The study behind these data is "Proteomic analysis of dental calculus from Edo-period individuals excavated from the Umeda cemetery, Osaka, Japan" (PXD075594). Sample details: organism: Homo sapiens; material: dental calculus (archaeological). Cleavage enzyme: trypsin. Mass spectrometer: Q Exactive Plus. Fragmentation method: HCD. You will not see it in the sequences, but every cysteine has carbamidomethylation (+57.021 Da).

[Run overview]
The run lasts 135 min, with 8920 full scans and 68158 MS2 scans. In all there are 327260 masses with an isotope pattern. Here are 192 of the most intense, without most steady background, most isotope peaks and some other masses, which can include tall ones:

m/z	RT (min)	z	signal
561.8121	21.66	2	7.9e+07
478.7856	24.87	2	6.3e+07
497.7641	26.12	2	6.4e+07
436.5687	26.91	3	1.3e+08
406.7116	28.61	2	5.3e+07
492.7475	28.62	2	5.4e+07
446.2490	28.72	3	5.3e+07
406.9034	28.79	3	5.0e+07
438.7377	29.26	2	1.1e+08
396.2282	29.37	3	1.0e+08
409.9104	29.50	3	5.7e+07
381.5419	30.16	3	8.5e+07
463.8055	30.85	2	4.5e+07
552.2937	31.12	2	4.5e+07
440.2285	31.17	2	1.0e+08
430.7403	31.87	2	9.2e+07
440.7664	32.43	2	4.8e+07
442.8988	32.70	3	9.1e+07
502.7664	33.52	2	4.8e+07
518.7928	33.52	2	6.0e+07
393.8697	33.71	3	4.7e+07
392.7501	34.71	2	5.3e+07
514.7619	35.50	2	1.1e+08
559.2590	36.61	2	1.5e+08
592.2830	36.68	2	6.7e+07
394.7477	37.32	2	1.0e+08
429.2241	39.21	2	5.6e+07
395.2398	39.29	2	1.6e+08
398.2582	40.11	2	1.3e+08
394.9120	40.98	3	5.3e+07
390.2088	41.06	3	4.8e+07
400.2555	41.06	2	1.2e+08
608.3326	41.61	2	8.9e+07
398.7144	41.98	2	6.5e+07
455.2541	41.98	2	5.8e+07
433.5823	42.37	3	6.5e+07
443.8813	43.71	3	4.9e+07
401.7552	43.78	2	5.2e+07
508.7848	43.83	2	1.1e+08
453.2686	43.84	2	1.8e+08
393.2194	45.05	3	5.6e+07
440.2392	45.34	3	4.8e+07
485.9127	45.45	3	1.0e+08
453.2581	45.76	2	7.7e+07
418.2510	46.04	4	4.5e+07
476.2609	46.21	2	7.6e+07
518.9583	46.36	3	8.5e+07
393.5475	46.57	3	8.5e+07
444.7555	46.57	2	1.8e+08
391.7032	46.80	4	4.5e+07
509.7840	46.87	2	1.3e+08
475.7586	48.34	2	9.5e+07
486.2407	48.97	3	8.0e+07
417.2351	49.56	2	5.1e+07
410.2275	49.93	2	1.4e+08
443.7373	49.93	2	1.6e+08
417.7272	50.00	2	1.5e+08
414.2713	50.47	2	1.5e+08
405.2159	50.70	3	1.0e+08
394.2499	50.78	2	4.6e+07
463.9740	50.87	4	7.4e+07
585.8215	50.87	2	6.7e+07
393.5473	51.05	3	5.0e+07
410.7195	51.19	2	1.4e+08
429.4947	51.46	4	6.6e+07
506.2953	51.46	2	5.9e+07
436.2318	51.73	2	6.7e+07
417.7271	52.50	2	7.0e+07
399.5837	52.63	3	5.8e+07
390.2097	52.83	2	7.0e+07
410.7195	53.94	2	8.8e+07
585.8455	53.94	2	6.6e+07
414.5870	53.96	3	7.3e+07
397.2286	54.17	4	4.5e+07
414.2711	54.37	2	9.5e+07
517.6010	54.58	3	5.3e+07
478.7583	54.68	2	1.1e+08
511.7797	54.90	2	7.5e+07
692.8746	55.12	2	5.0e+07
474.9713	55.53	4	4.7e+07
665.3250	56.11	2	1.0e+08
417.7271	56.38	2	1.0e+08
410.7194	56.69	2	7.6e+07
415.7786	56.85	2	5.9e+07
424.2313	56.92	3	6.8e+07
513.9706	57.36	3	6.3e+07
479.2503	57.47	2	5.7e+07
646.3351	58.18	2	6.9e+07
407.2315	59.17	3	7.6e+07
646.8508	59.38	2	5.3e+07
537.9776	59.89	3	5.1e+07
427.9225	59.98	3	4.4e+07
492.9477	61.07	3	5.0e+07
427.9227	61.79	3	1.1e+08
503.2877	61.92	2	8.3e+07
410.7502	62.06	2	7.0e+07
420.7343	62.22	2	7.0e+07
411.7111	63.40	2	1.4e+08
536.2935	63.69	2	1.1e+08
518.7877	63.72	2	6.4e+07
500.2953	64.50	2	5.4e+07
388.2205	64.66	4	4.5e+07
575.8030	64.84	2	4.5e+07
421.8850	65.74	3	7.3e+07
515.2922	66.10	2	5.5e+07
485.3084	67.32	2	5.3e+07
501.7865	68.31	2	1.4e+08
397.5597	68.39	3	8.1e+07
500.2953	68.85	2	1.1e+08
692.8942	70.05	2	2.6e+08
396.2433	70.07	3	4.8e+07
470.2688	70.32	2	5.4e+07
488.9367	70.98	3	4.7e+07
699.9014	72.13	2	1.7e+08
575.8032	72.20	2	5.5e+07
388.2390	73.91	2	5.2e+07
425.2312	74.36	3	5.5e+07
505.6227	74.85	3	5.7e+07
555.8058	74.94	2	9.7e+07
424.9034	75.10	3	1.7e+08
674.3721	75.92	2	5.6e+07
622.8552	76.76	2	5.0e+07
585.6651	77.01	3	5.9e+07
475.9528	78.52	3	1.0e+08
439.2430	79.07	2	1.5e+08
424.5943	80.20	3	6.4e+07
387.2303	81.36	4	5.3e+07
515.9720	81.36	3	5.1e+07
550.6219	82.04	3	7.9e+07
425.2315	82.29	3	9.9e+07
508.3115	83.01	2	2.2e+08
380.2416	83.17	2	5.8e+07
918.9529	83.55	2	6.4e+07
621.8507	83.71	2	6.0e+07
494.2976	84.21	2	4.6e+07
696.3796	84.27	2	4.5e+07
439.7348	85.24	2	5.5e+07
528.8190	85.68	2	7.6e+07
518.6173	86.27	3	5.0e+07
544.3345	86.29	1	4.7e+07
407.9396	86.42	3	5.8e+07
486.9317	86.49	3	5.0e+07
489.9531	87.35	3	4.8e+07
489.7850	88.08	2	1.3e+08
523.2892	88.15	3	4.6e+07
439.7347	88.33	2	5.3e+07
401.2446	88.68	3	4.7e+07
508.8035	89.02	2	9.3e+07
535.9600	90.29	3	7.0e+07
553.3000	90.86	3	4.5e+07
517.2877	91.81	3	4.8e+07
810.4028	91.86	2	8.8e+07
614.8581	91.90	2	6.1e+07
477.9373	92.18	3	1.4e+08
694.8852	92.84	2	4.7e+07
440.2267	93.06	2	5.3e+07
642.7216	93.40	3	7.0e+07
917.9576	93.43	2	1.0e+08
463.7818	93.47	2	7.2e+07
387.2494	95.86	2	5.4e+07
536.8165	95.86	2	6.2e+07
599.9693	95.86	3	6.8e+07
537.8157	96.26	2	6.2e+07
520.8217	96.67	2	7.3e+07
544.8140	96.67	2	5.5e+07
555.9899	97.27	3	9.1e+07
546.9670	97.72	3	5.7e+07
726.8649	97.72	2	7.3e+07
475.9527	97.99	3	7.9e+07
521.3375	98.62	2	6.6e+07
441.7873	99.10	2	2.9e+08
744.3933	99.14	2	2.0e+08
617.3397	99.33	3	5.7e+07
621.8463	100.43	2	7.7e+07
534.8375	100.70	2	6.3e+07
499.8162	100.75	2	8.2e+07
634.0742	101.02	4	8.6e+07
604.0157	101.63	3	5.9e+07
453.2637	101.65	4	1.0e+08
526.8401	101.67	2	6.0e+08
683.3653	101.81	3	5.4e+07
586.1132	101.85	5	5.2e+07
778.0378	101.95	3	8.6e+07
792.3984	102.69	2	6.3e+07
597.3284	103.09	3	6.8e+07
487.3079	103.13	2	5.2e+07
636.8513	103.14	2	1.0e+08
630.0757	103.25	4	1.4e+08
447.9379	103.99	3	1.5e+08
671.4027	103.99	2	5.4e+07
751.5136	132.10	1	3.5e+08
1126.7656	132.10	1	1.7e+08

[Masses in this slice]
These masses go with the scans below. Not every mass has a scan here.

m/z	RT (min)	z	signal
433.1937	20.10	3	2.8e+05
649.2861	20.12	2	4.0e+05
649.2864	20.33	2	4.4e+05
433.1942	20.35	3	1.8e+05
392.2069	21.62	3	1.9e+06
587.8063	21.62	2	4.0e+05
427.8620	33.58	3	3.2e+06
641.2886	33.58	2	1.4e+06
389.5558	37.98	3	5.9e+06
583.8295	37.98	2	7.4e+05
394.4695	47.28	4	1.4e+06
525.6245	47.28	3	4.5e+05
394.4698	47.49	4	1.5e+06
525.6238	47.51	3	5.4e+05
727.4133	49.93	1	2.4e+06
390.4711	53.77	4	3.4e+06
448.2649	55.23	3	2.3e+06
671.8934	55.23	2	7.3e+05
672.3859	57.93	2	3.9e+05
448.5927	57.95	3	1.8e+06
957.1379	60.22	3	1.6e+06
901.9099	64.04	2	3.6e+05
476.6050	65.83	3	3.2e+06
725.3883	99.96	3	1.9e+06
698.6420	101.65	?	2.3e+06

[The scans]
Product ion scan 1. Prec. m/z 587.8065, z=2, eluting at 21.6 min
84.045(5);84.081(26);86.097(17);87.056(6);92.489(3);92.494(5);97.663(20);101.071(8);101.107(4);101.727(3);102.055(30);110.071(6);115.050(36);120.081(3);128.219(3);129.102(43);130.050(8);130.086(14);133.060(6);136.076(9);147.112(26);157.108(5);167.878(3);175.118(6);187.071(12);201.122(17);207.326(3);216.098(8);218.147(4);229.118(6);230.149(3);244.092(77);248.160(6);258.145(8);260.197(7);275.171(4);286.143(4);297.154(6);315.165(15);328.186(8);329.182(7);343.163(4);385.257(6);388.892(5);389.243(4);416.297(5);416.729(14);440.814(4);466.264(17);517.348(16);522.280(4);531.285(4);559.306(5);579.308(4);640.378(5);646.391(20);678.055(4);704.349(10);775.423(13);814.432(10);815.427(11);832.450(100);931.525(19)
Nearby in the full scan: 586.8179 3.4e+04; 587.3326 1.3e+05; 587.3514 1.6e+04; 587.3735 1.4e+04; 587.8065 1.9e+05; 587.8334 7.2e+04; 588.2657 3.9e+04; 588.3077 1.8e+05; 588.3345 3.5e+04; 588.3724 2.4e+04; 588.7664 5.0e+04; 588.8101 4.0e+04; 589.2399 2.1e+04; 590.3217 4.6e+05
Candidate: GGEVGEETRLK (secure)
What each peak is: 84.045 is Imm-E-H2O, 84.081 is Imm-K-NH3, 86.097 is Imm-L/I, 87.056 is a2, 101.107 is Imm-K, 102.055 is Imm-E, 115.050 is b2, 129.102 is y1-H2O, 130.086 is y1-NH3, 147.112 is y1, 187.071 is GE internal, 201.122 is EV-CO internal, 216.098 is a3, 229.118 is EV internal, 244.092 is b3, 260.197 is y2, 315.165 is a4, 343.163 is b4, 416.297 is y3, 416.729 is y7^2, 466.264 is y8^2, 517.348 is y4, 522.280 is y9-NH3^2, 646.391 is y5, 775.423 is y6, 814.432 is y7-H2O, 815.427 is y7-NH3, 832.450 is y7, 931.525 is y8

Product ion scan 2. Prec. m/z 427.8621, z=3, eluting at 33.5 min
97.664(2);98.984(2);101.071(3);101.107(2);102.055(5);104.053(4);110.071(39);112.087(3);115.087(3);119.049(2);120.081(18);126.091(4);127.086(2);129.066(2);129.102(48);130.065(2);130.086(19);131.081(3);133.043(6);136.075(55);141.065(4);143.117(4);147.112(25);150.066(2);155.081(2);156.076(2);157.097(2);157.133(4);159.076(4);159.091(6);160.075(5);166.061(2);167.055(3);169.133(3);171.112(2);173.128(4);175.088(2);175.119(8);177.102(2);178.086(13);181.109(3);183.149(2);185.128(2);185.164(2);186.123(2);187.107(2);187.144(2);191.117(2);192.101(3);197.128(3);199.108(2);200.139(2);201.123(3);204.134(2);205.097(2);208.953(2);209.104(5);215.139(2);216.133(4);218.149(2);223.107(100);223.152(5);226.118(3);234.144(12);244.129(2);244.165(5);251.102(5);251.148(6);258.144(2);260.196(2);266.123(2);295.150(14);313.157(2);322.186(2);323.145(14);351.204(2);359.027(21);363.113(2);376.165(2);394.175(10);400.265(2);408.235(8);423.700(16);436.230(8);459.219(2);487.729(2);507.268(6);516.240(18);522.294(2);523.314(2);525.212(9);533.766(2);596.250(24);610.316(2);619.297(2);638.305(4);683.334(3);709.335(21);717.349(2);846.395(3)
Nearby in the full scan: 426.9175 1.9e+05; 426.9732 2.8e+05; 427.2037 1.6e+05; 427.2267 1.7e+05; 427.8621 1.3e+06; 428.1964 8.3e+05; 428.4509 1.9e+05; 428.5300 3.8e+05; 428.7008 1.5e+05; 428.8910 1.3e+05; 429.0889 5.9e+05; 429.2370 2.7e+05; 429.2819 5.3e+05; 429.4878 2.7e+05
Candidate: SYGGAHLAMCSK (secure)
What each peak is: 101.071 is GA-CO internal, 101.107 is Imm-K, 104.053 is Imm-M, 110.071 is Imm-H, 129.066 is GA internal, 129.102 is y1-H2O, 130.086 is y1-NH3, 133.043 is Imm-C(cam), 136.075 is Imm-Y, 147.112 is y1, 157.133 is LA-CO internal, 181.109 is AH-CO internal, 185.128 is LA internal, 209.104 is AH internal, 216.133 is y2-H2O, 223.107 is a2, 223.152 is HL-CO internal, 234.144 is y2, 251.102 is b2, 251.148 is HL internal, 266.123 is GAH internal, 322.186 is AHL internal, 323.145 is GGAH internal, 363.113 is AMC internal, 376.165 is y3-H2O, 394.175 is y3, 423.700 is y7^2, 459.219 is y8^2, 487.729 is y9^2, 516.240 is y10^2, 525.212 is y4, 596.250 is y5, 709.335 is y6, 846.395 is y7

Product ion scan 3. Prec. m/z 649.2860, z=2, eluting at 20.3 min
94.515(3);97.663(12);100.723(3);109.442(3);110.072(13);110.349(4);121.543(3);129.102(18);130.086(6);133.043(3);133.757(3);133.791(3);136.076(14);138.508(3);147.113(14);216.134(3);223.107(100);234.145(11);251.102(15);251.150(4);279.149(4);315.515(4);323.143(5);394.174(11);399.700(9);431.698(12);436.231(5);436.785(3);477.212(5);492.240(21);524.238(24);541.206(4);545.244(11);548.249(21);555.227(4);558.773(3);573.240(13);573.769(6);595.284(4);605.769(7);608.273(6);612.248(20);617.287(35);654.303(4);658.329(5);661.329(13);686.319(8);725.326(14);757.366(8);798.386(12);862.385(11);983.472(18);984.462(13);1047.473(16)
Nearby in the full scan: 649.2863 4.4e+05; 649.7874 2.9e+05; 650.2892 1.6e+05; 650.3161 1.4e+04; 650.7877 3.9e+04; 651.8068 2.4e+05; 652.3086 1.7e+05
Relative to scan 2, the neutral mass is about 15.99 Da heavier. Shared peaks include that scan's b2, y1, y2 and y3. Moved by the same mass, divided by the ion's charge: that scan's y4 to 541.206, y5 to 612.248, y6 to 725.326, y7 to 862.385, y7^2 to 431.698.
Candidate: SYGGAHLAM[Oxidation]CSK (secure)
What each peak is: 110.072 is Imm-H, 129.102 is y1-H2O, 130.086 is y1-NH3, 133.043 is Imm-C(cam), 136.076 is Imm-Y, 147.113 is y1, 216.134 is y2-H2O, 223.107 is a2, 234.145 is y2, 251.102 is b2, 251.150 is HL internal, 323.143 is GGAH internal, 394.174 is y3, 399.700 is y7-CH4SO^2, 431.698 is y7^2, 477.212 is y4-CH4SO, 492.240 is y10-CH4SO^2, 524.238 is y10^2, 541.206 is y4, 545.244 is a6, 548.249 is y5-CH4SO, 555.227 is b6-H2O, 573.240 is b6, 573.769 is y11-CH4SO^2, 605.769 is y11^2, 612.248 is y5, 617.287 is precursor-CH4SO^2, 658.329 is a7, 661.329 is y6-CH4SO, 686.319 is b7, 725.326 is y6, 757.366 is b8, 798.386 is y7-CH4SO, 862.385 is y7, 983.472 is y10-CH4SO, 1047.473 is y10

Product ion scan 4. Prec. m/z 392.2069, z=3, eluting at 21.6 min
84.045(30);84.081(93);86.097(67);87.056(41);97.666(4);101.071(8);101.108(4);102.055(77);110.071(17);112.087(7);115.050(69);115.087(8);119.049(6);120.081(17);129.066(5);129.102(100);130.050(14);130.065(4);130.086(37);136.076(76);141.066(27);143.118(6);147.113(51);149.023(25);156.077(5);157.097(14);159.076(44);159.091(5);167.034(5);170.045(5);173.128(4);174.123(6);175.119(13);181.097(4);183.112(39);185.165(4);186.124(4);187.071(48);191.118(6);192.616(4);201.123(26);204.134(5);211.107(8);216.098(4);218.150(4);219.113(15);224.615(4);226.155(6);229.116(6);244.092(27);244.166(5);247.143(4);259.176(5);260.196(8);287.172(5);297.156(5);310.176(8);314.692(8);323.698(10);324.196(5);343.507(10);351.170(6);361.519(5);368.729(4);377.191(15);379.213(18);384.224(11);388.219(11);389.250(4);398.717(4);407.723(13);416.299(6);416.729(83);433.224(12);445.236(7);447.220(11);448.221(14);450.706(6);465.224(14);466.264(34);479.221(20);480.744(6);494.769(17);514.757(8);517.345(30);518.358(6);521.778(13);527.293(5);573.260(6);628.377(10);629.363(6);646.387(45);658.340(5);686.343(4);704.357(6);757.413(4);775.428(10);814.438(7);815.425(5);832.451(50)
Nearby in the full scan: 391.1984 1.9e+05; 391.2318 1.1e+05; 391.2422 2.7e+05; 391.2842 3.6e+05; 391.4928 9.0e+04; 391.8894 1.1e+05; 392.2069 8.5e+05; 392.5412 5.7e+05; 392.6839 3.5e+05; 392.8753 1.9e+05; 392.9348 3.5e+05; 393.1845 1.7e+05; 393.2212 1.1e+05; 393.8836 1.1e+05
Same neutral mass as scan 1, in a different charge state and at about the same time. Recurring here: that scan's y2, y3, y4, y5, y6, y7, y7^2 and y8^2.
Candidate: GGEVGEETRLK (secure)
What each peak is: 84.045 is Imm-E-H2O, 84.081 is Imm-K-NH3, 86.097 is Imm-L/I, 87.056 is a2, 101.108 is Imm-K, 102.055 is Imm-E, 112.087 is Imm-R-NH3, 115.050 is b2, 129.102 is y1-H2O, 130.086 is y1-NH3, 147.113 is y1, 216.098 is a3, 244.092 is b3, 259.176 is y4^2, 260.196 is y2, 314.692 is y5-H2O^2, 323.698 is y5^2, 379.213 is y6-H2O^2, 388.219 is y6^2, 407.723 is y7-H2O^2, 416.299 is y3, 416.729 is y7^2, 466.264 is y8^2, 514.757 is b10^2, 517.345 is y4, 521.778 is y9-H2O^2, 628.377 is y5-H2O, 629.363 is y5-NH3, 646.387 is y5, 757.413 is y6-H2O, 775.428 is y6, 814.438 is y7-H2O, 815.425 is y7-NH3, 832.451 is y7

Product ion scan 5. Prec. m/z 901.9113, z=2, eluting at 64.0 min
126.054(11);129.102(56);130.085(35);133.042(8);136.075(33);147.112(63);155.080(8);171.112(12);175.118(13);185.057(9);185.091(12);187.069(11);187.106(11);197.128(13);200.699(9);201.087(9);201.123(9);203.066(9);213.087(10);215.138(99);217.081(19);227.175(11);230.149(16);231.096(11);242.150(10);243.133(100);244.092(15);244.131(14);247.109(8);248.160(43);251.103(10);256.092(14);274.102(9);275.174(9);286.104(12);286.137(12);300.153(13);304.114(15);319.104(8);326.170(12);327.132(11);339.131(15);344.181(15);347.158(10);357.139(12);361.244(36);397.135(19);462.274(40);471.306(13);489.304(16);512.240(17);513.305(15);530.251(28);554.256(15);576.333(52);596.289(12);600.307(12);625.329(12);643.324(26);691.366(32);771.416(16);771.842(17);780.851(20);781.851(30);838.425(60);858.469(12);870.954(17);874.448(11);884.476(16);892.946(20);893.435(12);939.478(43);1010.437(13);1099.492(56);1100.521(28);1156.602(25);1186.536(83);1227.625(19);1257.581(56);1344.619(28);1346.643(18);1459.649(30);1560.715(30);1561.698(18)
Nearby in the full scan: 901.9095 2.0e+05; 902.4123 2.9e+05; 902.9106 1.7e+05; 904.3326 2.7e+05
Candidate: IETDSASCTFDSQLTK (secure)
What each peak is: 129.102 is y1-H2O, 130.085 is y1-NH3, 133.042 is Imm-C(cam), 147.112 is y1, 185.057 is DS-H2O internal, 203.066 is DS internal, 213.087 is ET-H2O internal, 215.138 is a2, 217.081 is TD internal, 230.149 is y2-H2O, 231.096 is ET internal, 242.150 is QL internal, 243.133 is b2, 248.160 is y2, 256.092 is DSA-H2O internal, 274.102 is DSA internal, 286.104 is TDS-H2O internal, 304.114 is TDS internal, 319.104 is ASC internal, 326.170 is b3-H2O, 344.181 is b3, 361.244 is y3, 489.304 is y4, 576.333 is y5, 691.366 is y6, 771.842 is y14-H2O^2, 780.851 is y14^2, 838.425 is y7, 939.478 is y8, 1099.492 is y9, 1186.536 is y10, 1257.581 is y11, 1344.619 is y12, 1459.649 is y13, 1560.715 is y14

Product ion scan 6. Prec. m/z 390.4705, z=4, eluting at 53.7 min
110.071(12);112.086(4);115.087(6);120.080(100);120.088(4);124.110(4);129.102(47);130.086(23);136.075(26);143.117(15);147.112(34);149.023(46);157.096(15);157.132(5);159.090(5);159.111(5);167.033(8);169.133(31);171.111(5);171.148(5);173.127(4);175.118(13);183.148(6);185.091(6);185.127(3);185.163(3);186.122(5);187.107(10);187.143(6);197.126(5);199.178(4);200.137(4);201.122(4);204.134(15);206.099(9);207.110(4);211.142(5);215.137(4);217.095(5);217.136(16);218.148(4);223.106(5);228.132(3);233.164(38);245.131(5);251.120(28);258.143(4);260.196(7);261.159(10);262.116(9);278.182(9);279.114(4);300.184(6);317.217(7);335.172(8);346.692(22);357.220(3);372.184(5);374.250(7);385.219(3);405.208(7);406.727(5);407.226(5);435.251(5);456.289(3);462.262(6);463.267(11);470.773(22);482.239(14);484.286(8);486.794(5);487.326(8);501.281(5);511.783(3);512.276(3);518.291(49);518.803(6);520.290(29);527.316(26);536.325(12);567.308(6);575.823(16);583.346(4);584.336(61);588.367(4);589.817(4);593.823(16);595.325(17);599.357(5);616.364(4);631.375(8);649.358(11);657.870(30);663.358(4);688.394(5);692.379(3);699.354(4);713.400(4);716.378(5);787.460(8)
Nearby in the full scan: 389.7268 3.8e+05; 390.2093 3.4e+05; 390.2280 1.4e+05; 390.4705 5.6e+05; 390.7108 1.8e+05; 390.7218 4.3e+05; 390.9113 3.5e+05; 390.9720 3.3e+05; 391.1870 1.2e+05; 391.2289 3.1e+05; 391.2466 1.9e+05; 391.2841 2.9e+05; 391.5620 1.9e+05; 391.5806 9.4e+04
Candidate: IMFNLARNPQARK (probable)
What each peak is: 112.086 is Imm-R-NH3, 120.080 is Imm-F, 129.102 is y1-H2O, 130.086 is y1-NH3, 147.112 is y1, 217.136 is a2, 245.131 is b2, 300.184 is y5^2, 357.220 is y3-NH3, 374.250 is y3, 435.251 is y7^2, 462.262 is y8-NH3^2, 470.773 is y8^2, 518.803 is y9-NH3^2, 520.290 is precursor^3, 527.316 is y9^2, 575.823 is y10-NH3^2, 584.336 is y10^2, 599.357 is y5, 649.358 is y11-NH3^2, 657.870 is y11^2, 713.400 is y6

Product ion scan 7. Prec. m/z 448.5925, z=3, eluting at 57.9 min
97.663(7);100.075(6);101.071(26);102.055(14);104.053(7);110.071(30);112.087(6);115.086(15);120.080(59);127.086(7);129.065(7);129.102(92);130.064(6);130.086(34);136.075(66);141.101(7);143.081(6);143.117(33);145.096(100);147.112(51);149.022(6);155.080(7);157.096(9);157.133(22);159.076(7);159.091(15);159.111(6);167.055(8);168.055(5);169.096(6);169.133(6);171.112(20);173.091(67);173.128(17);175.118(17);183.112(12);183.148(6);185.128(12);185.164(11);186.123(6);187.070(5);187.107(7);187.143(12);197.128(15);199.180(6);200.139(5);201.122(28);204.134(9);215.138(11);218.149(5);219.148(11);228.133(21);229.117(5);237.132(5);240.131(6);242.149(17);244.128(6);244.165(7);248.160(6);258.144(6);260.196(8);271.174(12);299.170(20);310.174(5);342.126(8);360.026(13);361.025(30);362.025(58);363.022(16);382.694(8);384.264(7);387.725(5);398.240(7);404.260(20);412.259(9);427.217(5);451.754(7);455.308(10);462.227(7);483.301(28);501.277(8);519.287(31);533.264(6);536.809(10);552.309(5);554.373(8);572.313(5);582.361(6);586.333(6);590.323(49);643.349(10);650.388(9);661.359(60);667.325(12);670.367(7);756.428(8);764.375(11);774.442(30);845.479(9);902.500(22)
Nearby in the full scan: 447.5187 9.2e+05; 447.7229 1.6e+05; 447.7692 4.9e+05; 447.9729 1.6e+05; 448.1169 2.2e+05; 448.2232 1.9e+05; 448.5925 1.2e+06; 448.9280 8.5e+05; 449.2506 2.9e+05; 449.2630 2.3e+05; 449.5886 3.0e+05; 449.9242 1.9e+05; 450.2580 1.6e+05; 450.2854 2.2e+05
Candidate: TAVGLGALAAN[Deamidated]RTK (secure)
What each peak is: 112.087 is Imm-R-NH3, 129.102 is y1-H2O, 130.086 is y1-NH3, 145.096 is a2, 147.112 is y1, 155.080 is b2-H2O, 173.091 is b2, 228.133 is AVG internal, 242.149 is LGA internal, 244.165 is a3, 248.160 is y2, 299.170 is GLGA internal, 387.725 is y7^2, 404.260 is y3, 451.754 is y9^2, 501.277 is y4-H2O, 519.287 is y4, 536.809 is y11^2, 552.309 is b7-H2O, 572.313 is y5-H2O, 590.323 is y5, 643.349 is y6-H2O, 661.359 is y6, 756.428 is y7-H2O, 774.442 is y7, 845.479 is y8, 902.500 is y9

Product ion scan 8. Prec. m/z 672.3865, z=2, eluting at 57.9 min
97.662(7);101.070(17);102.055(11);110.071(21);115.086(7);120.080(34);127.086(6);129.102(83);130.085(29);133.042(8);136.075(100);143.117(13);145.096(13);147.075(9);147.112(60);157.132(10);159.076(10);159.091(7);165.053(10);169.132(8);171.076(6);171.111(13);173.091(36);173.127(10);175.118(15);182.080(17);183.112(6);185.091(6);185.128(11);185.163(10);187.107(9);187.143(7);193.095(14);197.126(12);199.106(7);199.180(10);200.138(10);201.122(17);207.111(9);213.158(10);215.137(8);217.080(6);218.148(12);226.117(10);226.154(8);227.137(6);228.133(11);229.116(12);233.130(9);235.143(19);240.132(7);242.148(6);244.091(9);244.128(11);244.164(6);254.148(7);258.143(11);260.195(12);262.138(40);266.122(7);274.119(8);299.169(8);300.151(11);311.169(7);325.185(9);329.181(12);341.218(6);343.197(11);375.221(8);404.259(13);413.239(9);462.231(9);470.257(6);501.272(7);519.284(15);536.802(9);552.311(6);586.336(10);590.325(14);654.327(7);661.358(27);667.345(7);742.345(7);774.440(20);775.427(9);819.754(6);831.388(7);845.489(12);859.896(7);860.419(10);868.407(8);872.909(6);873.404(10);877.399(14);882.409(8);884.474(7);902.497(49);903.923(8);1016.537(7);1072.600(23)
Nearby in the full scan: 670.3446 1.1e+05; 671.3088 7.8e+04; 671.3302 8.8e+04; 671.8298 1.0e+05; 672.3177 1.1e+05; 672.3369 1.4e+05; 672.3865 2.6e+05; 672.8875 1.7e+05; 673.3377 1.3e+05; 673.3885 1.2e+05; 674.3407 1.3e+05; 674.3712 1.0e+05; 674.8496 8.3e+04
Same neutral mass as scan 7, in a different charge state and at about the same time. The peaks in common include that scan's y1, y3, y4, y5, y6, y7, y9 and y11^2.
Candidate: TAVGLGALAAN[Deamidated]RTK (secure)
What each peak is: 129.102 is y1-H2O, 130.085 is y1-NH3, 145.096 is a2, 147.112 is y1, 173.091 is b2, 228.133 is AVG internal, 242.148 is LGA internal, 244.164 is a3, 254.148 is b3-H2O, 299.169 is GLGA internal, 311.169 is b4-H2O, 329.181 is b4, 341.218 is AVGL internal, 404.259 is y3, 501.272 is y4-H2O, 519.284 is y4, 536.802 is y11^2, 552.311 is b7-H2O, 586.336 is y12^2, 590.325 is y5, 661.358 is y6, 774.440 is y7, 902.497 is y9, 1072.600 is y11

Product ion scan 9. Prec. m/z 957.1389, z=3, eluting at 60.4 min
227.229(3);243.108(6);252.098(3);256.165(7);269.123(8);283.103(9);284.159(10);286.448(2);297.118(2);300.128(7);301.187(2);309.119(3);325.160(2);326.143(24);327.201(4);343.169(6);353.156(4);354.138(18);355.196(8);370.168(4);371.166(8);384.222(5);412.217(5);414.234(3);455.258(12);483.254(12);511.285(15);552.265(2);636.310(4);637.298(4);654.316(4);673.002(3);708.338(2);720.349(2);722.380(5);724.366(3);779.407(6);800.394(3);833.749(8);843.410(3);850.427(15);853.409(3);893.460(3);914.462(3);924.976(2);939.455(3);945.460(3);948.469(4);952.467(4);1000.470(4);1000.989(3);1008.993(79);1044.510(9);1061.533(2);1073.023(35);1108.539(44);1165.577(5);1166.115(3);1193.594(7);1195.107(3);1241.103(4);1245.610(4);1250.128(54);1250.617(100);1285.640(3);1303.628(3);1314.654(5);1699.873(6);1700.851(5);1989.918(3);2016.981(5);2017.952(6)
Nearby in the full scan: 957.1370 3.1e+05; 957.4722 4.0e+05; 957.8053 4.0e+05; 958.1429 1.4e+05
Candidate: GANGAP[Oxidation]GIAGAP[Oxidation]GFP[Oxidation]GARGPSGPQGPGGPP[Oxidation]GPK (favoured)
What each peak is: 243.108 is b3, 269.123 is GPGG internal, 283.103 is b4-NH3, 284.159 is y3-NH3, 300.128 is b4, 301.187 is y3, 343.169 is a5, 353.156 is b5-H2O, 354.138 is b5-NH3, 355.196 is AP[Oxidation]GI internal, 370.168 is SGPQ internal, 371.166 is b5, 412.217 is P[Oxidation]GIAG internal, 414.234 is y4, 483.254 is P[Oxidation]GIAGA internal, 511.285 is y5, 636.310 is b8-H2O, 637.298 is b8-NH3, 654.316 is b8, 708.338 is b9-NH3, 722.380 is y8, 779.407 is y9, 850.427 is y19^2, 853.409 is b11, 952.467 is y21^2, 1000.470 is y22-NH3^2, 1008.993 is y22^2, 1044.510 is y23^2, 1061.533 is y12, 1073.023 is y24^2, 1108.539 is y25^2, 1193.594 is y27^2, 1241.103 is y28-H2O^2, 1245.610 is y14, 1250.128 is y28^2, 1285.640 is y29^2, 2016.981 is y22

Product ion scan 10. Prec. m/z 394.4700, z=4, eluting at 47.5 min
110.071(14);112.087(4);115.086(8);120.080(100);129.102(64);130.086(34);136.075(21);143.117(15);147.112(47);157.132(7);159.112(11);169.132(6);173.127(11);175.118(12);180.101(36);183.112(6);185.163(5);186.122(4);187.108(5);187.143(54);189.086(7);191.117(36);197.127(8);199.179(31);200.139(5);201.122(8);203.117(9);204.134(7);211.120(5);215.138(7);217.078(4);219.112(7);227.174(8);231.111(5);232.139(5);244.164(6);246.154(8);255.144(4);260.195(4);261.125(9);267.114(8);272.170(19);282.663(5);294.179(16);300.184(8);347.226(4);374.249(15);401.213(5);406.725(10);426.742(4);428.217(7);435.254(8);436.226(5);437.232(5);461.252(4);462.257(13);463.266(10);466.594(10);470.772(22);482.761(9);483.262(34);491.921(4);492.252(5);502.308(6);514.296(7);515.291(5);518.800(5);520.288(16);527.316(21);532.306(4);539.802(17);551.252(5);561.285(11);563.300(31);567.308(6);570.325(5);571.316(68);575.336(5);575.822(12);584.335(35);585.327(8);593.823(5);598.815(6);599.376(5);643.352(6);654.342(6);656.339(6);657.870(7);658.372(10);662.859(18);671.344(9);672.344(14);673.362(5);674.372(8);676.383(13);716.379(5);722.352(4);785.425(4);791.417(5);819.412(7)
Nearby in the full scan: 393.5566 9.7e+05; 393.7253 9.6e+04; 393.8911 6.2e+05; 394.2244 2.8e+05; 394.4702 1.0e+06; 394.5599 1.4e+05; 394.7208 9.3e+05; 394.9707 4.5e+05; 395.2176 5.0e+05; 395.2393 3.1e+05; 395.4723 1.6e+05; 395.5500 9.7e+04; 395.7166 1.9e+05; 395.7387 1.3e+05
Compared with scan 6, this peptide measures about 16.00 Da heavier. Recurring here: that scan's y1, y3, y5^2, y7^2, y8^2, y9^2, y10^2 and y11^2. Shifted by that mass: scan 6's b2 to 261.125.
Candidate: IM[Oxidation]FNLARNPQARK (secure)
What each peak is: 112.087 is Imm-R-NH3, 120.080 is Imm-F, 129.102 is y1-H2O, 130.086 is y1-NH3, 147.112 is y1, 197.127 is b2-CH4SO, 261.125 is b2, 300.184 is y5^2, 374.249 is y3, 426.742 is y7-NH3^2, 435.254 is y7^2, 462.257 is y8-NH3^2, 470.772 is y8^2, 502.308 is y4, 518.800 is y9-NH3^2, 527.316 is y9^2, 571.316 is b5-CH4SO, 575.822 is y10-NH3^2, 584.335 is y10^2, 657.870 is y11^2, 658.372 is y11^2 isotope

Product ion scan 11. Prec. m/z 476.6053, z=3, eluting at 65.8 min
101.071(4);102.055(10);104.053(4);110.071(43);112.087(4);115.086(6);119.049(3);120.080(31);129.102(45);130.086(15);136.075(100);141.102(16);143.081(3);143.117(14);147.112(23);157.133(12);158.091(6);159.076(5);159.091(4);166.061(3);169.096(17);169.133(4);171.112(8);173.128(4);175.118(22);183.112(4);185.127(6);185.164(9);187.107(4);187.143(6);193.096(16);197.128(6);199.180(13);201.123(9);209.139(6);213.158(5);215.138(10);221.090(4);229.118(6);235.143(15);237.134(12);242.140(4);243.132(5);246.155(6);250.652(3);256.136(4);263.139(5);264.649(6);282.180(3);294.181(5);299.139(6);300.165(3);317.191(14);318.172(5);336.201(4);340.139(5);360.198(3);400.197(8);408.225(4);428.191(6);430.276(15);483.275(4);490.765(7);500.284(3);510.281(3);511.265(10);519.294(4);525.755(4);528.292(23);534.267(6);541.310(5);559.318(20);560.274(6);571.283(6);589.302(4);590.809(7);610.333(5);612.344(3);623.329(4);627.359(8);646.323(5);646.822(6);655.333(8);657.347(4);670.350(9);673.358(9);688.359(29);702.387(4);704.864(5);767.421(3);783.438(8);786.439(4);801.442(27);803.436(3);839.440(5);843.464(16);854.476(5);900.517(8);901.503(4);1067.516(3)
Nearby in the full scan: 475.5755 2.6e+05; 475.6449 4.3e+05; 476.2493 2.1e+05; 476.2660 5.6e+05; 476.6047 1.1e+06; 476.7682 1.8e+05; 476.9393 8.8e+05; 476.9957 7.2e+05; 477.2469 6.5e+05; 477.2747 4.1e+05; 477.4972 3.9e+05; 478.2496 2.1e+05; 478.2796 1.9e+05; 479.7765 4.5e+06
Candidate: KYVHVLEELAAR (secure)
What each peak is: 102.055 is Imm-E, 110.071 is Imm-H, 112.087 is Imm-R-NH3, 115.086 is AA-CO internal, 136.075 is Imm-Y, 143.081 is AA internal, 157.133 is LA-CO internal, 158.091 is y1-NH3, 175.118 is y1, 185.127 is LA internal, 185.164 is VL-CO internal, 209.139 is VH-CO internal, 213.158 is VL internal, 215.138 is LE-CO internal, 235.143 is YV-CO internal, 237.134 is VH internal, 243.132 is LE internal, 246.155 is y2, 256.136 is b4-NH3^2, 263.139 is YV internal, 264.649 is b4^2, 300.165 is y3-NH3, 317.191 is y3, 336.201 is VHV internal, 400.197 is YVH internal, 430.276 is y4, 490.765 is b8-H2O^2, 510.281 is b4-H2O, 511.265 is b4-NH3, 519.294 is y9^2, 528.292 is b4, 541.310 is y5-H2O, 559.318 is y5, 610.333 is b5-NH3, 627.359 is b5, 670.350 is y6-H2O, 688.359 is y6, 783.438 is y7-H2O, 801.442 is y7, 900.517 is y8
Likely co-fragmented peptide: IIGYHGILAENAR (3+), giving 360.198 is y3, 560.274 is y5, 673.358 is y6, 786.439 is y7, 843.464 is y8

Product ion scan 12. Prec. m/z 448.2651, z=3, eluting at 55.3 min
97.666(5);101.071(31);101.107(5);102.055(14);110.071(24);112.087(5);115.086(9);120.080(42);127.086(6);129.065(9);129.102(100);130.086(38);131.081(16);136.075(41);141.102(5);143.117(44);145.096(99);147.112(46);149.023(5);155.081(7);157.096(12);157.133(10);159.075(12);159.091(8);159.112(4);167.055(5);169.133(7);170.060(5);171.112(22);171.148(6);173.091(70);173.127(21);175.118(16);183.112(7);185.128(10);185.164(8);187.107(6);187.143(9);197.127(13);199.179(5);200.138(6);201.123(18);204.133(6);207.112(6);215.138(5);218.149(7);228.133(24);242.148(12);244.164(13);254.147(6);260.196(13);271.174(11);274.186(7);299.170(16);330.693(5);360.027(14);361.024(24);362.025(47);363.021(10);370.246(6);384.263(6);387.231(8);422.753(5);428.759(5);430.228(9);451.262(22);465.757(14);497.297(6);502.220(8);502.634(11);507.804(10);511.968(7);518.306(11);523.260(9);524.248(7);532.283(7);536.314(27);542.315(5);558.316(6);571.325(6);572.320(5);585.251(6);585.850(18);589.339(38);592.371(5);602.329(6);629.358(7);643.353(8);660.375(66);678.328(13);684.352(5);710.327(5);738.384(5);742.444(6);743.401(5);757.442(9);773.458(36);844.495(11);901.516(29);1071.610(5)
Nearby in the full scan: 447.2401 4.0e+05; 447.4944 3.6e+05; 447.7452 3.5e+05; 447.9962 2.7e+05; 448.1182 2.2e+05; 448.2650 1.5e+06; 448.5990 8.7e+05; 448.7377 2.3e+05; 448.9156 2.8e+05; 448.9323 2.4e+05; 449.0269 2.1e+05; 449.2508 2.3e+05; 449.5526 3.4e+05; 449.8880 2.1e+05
Against scan 7, this peptide measures about 0.98 Da lighter. Shared peaks include scan 7's b2 and y1. Moved by the same mass, divided by the ion's charge: scan 7's y4 to 518.306, y5 to 589.339, y6 to 660.375, y7 to 773.458, y7^2 to 387.231.
Candidate: TAVGLGALAANRTK (secure)
What each peak is: 101.107 is Imm-K, 112.087 is Imm-R-NH3, 129.102 is y1-H2O, 130.086 is y1-NH3, 145.096 is a2, 147.112 is y1, 155.081 is b2-H2O, 173.091 is b2, 228.133 is AVG internal, 242.148 is LGA internal, 244.164 is a3, 254.147 is b3-H2O, 299.170 is GLGA internal, 330.693 is y6^2, 387.231 is y7^2, 422.753 is y8^2, 451.262 is y9^2, 507.804 is y10^2, 518.306 is y4, 536.314 is y11^2, 571.325 is y5-H2O, 585.850 is y12^2, 589.339 is y5, 643.353 is y6-NH3, 660.375 is y6, 773.458 is y7, 844.495 is y8, 901.516 is y9

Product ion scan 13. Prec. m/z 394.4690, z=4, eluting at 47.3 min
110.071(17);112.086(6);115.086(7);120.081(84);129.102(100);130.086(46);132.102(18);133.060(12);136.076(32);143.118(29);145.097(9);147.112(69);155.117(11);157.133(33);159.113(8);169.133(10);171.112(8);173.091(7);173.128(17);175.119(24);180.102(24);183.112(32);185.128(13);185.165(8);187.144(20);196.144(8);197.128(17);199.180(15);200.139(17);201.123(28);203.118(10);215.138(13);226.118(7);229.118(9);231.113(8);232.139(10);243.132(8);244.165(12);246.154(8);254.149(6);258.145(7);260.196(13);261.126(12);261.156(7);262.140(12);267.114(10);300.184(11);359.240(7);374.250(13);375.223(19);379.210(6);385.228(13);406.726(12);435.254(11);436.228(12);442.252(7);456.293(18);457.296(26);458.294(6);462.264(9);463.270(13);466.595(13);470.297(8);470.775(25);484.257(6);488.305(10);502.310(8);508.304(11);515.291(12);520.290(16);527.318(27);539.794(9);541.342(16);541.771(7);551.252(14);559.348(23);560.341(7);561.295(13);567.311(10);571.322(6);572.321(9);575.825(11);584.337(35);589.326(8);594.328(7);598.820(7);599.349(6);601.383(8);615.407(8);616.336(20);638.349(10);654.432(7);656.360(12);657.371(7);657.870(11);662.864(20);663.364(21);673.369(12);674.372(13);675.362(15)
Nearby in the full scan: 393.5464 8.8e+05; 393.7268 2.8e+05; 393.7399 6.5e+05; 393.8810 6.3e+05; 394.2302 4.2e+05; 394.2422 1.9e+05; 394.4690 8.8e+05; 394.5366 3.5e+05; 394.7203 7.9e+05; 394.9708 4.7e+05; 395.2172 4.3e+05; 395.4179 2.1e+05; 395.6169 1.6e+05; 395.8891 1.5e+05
The same precursor as scan 10 and at about the same time. Shared peaks include scan 10's y3, y4, y5^2, y7^2, y8^2, y9^2, y10^2 and y11^2.
Candidate: IM[Oxidation]FNLARNPQARK (secure)
What each peak is: 112.086 is Imm-R-NH3, 120.081 is Imm-F, 129.102 is y1-H2O, 130.086 is y1-NH3, 147.112 is y1, 197.128 is b2-CH4SO, 261.126 is b2, 300.184 is y5^2, 374.250 is y3, 435.254 is y7^2, 462.264 is y8-NH3^2, 470.775 is y8^2, 502.310 is y4, 527.318 is y9^2, 571.322 is b5-CH4SO, 575.825 is y10-NH3^2, 584.337 is y10^2, 657.870 is y11^2

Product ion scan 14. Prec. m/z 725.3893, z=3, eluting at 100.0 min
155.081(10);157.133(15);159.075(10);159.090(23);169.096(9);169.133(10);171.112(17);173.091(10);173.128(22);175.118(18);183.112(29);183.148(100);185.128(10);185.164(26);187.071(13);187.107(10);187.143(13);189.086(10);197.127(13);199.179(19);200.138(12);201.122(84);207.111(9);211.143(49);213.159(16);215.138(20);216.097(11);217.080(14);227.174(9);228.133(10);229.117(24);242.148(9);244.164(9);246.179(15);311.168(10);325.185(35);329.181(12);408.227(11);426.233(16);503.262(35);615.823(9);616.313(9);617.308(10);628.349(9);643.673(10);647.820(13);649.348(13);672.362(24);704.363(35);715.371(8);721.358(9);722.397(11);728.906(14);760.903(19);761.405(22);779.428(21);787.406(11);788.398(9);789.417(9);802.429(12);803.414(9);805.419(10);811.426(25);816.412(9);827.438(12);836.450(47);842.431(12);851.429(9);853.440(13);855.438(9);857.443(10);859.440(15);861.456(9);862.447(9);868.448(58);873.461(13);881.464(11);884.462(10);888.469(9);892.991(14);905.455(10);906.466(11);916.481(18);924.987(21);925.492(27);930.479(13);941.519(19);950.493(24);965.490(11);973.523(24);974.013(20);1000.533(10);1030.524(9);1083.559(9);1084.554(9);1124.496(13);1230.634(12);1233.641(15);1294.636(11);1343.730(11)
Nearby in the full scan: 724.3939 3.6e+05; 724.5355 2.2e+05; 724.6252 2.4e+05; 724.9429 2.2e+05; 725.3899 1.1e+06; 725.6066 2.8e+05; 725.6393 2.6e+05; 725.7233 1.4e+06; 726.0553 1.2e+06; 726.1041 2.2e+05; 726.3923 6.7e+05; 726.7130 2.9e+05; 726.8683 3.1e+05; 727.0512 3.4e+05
Candidate: EVPLNTIIFM[Oxidation]GRVANPCVK (secure)
What each peak is: 201.122 is a2, 229.117 is b2, 246.179 is y2, 311.168 is LNT-H2O internal, 325.185 is PLN internal, 329.181 is LNT internal, 426.233 is PLNT internal, 503.262 is y4, 615.823 is y11-CH4SO^2, 617.308 is y5, 647.820 is y11^2, 649.348 is y17^3, 672.362 is y12-CH4SO^2, 704.363 is y12^2, 728.906 is y13-CH4SO^2, 760.903 is y13^2, 761.405 is y13^2 isotope, 779.428 is b14^2, 787.406 is y7, 802.429 is y14-H2O^2, 811.426 is y14^2, 827.438 is b15-H2O^2, 836.450 is b15^2, 859.440 is y15-H2O^2, 868.448 is y15^2, 892.991 is y16-CH4SO^2, 916.481 is y16-NH3^2, 924.987 is y16^2, 925.492 is y16^2 isotope, 941.519 is y17-CH4SO^2, 973.523 is y17^2, 1000.533 is y9, 1230.634 is y11-CH4SO, 1294.636 is y11

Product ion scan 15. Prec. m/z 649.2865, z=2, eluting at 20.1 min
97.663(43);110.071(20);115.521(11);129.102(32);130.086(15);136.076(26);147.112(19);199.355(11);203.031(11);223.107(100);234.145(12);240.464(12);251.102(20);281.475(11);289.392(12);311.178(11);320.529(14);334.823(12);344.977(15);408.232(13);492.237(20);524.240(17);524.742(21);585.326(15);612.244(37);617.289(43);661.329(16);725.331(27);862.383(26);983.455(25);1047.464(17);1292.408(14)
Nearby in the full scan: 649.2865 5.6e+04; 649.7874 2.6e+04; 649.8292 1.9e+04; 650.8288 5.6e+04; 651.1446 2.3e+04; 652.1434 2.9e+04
Same precursor as scan 3 and at about the same time. The peaks in common include that scan's b2, y1, y2, y5, y6, y7, y10 and y10^2.
Candidate: SYGGAHLAM[Oxidation]CSK (secure)
What each peak is: 110.071 is Imm-H, 129.102 is y1-H2O, 130.086 is y1-NH3, 136.076 is Imm-Y, 147.112 is y1, 223.107 is a2, 234.145 is y2, 251.102 is b2, 492.237 is y10-CH4SO^2, 524.240 is y10^2, 524.742 is y10^2 isotope, 612.244 is y5, 617.289 is precursor-CH4SO^2, 661.329 is y6-CH4SO, 725.331 is y6, 862.383 is y7, 1047.464 is y10

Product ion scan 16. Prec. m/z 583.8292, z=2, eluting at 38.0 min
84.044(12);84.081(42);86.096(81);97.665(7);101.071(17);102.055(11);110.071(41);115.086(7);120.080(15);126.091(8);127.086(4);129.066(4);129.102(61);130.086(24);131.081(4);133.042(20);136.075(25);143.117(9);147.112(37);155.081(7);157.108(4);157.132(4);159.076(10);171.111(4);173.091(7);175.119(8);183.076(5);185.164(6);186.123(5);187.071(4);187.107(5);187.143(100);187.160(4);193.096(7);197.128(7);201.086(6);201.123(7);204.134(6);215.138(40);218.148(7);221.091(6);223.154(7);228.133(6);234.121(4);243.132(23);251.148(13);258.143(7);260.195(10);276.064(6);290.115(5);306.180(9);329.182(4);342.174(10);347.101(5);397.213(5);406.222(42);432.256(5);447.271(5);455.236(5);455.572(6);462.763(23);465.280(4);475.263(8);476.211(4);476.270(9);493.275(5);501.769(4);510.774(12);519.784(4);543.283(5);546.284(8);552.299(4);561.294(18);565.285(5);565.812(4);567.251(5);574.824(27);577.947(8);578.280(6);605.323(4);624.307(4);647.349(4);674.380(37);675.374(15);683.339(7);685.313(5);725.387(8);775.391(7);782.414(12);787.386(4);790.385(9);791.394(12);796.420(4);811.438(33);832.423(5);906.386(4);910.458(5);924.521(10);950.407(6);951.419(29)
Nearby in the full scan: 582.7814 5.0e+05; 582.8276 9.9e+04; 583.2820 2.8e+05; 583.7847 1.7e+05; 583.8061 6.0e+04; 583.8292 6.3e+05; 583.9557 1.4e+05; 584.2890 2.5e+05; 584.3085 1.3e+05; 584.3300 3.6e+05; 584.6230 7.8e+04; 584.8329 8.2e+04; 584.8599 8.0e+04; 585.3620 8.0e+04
Candidate: ELLHLEREK (probable)
What each peak is: 84.044 is Imm-E-H2O, 84.081 is Imm-K-NH3, 86.096 is Imm-L/I, 102.055 is a1, 110.071 is Imm-H, 129.102 is y1-H2O, 130.086 is y1-NH3, 147.112 is y1, 215.138 is a2, 223.154 is LH-CO internal, 243.132 is b2, 251.148 is LH internal, 258.143 is y2-H2O, 329.182 is y5-NH3^2, 397.213 is y6-H2O^2, 406.222 is y6^2, 432.256 is y3, 462.763 is y7^2, 465.280 is a4, 475.263 is b4-H2O, 493.275 is b4, 501.769 is b8-H2O^2, 510.774 is b8^2, 543.283 is y4-H2O, 561.294 is y4, 574.824 is precursor-H2O^2, 674.380 is y5, 811.438 is y6, 924.521 is y7

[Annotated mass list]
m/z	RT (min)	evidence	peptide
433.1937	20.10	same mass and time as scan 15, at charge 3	SYGGAHLAM[Oxidation]CSK
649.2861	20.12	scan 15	SYGGAHLAM[Oxidation]CSK
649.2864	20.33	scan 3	SYGGAHLAM[Oxidation]CSK
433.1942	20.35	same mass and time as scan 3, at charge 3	SYGGAHLAM[Oxidation]CSK
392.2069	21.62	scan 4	GGEVGEETRLK
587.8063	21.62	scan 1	GGEVGEETRLK
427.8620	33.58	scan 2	SYGGAHLAMCSK
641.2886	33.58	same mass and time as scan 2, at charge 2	SYGGAHLAMCSK
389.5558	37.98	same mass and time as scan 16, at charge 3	ELLHLEREK
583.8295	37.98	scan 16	ELLHLEREK
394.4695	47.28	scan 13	IM[Oxidation]FNLARNPQARK
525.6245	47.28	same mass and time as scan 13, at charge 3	IM[Oxidation]FNLARNPQARK
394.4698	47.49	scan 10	IM[Oxidation]FNLARNPQARK
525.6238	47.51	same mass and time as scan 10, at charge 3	IM[Oxidation]FNLARNPQARK
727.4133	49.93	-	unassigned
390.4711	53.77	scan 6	IMFNLARNPQARK
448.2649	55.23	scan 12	TAVGLGALAANRTK
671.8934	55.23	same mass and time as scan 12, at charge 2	TAVGLGALAANRTK
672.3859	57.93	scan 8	TAVGLGALAAN[Deamidated]RTK
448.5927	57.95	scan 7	TAVGLGALAAN[Deamidated]RTK
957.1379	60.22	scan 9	GANGAP[Oxidation]GIAGAP[Oxidation]GFP[Oxidation]GARGPSGPQGPGGPP[Oxidation]GPK (uncertain)
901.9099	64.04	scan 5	IETDSASCTFDSQLTK
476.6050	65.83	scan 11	KYVHVLEELAAR
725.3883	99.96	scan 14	EVPLNTIIFM[Oxidation]GRVANPCVK
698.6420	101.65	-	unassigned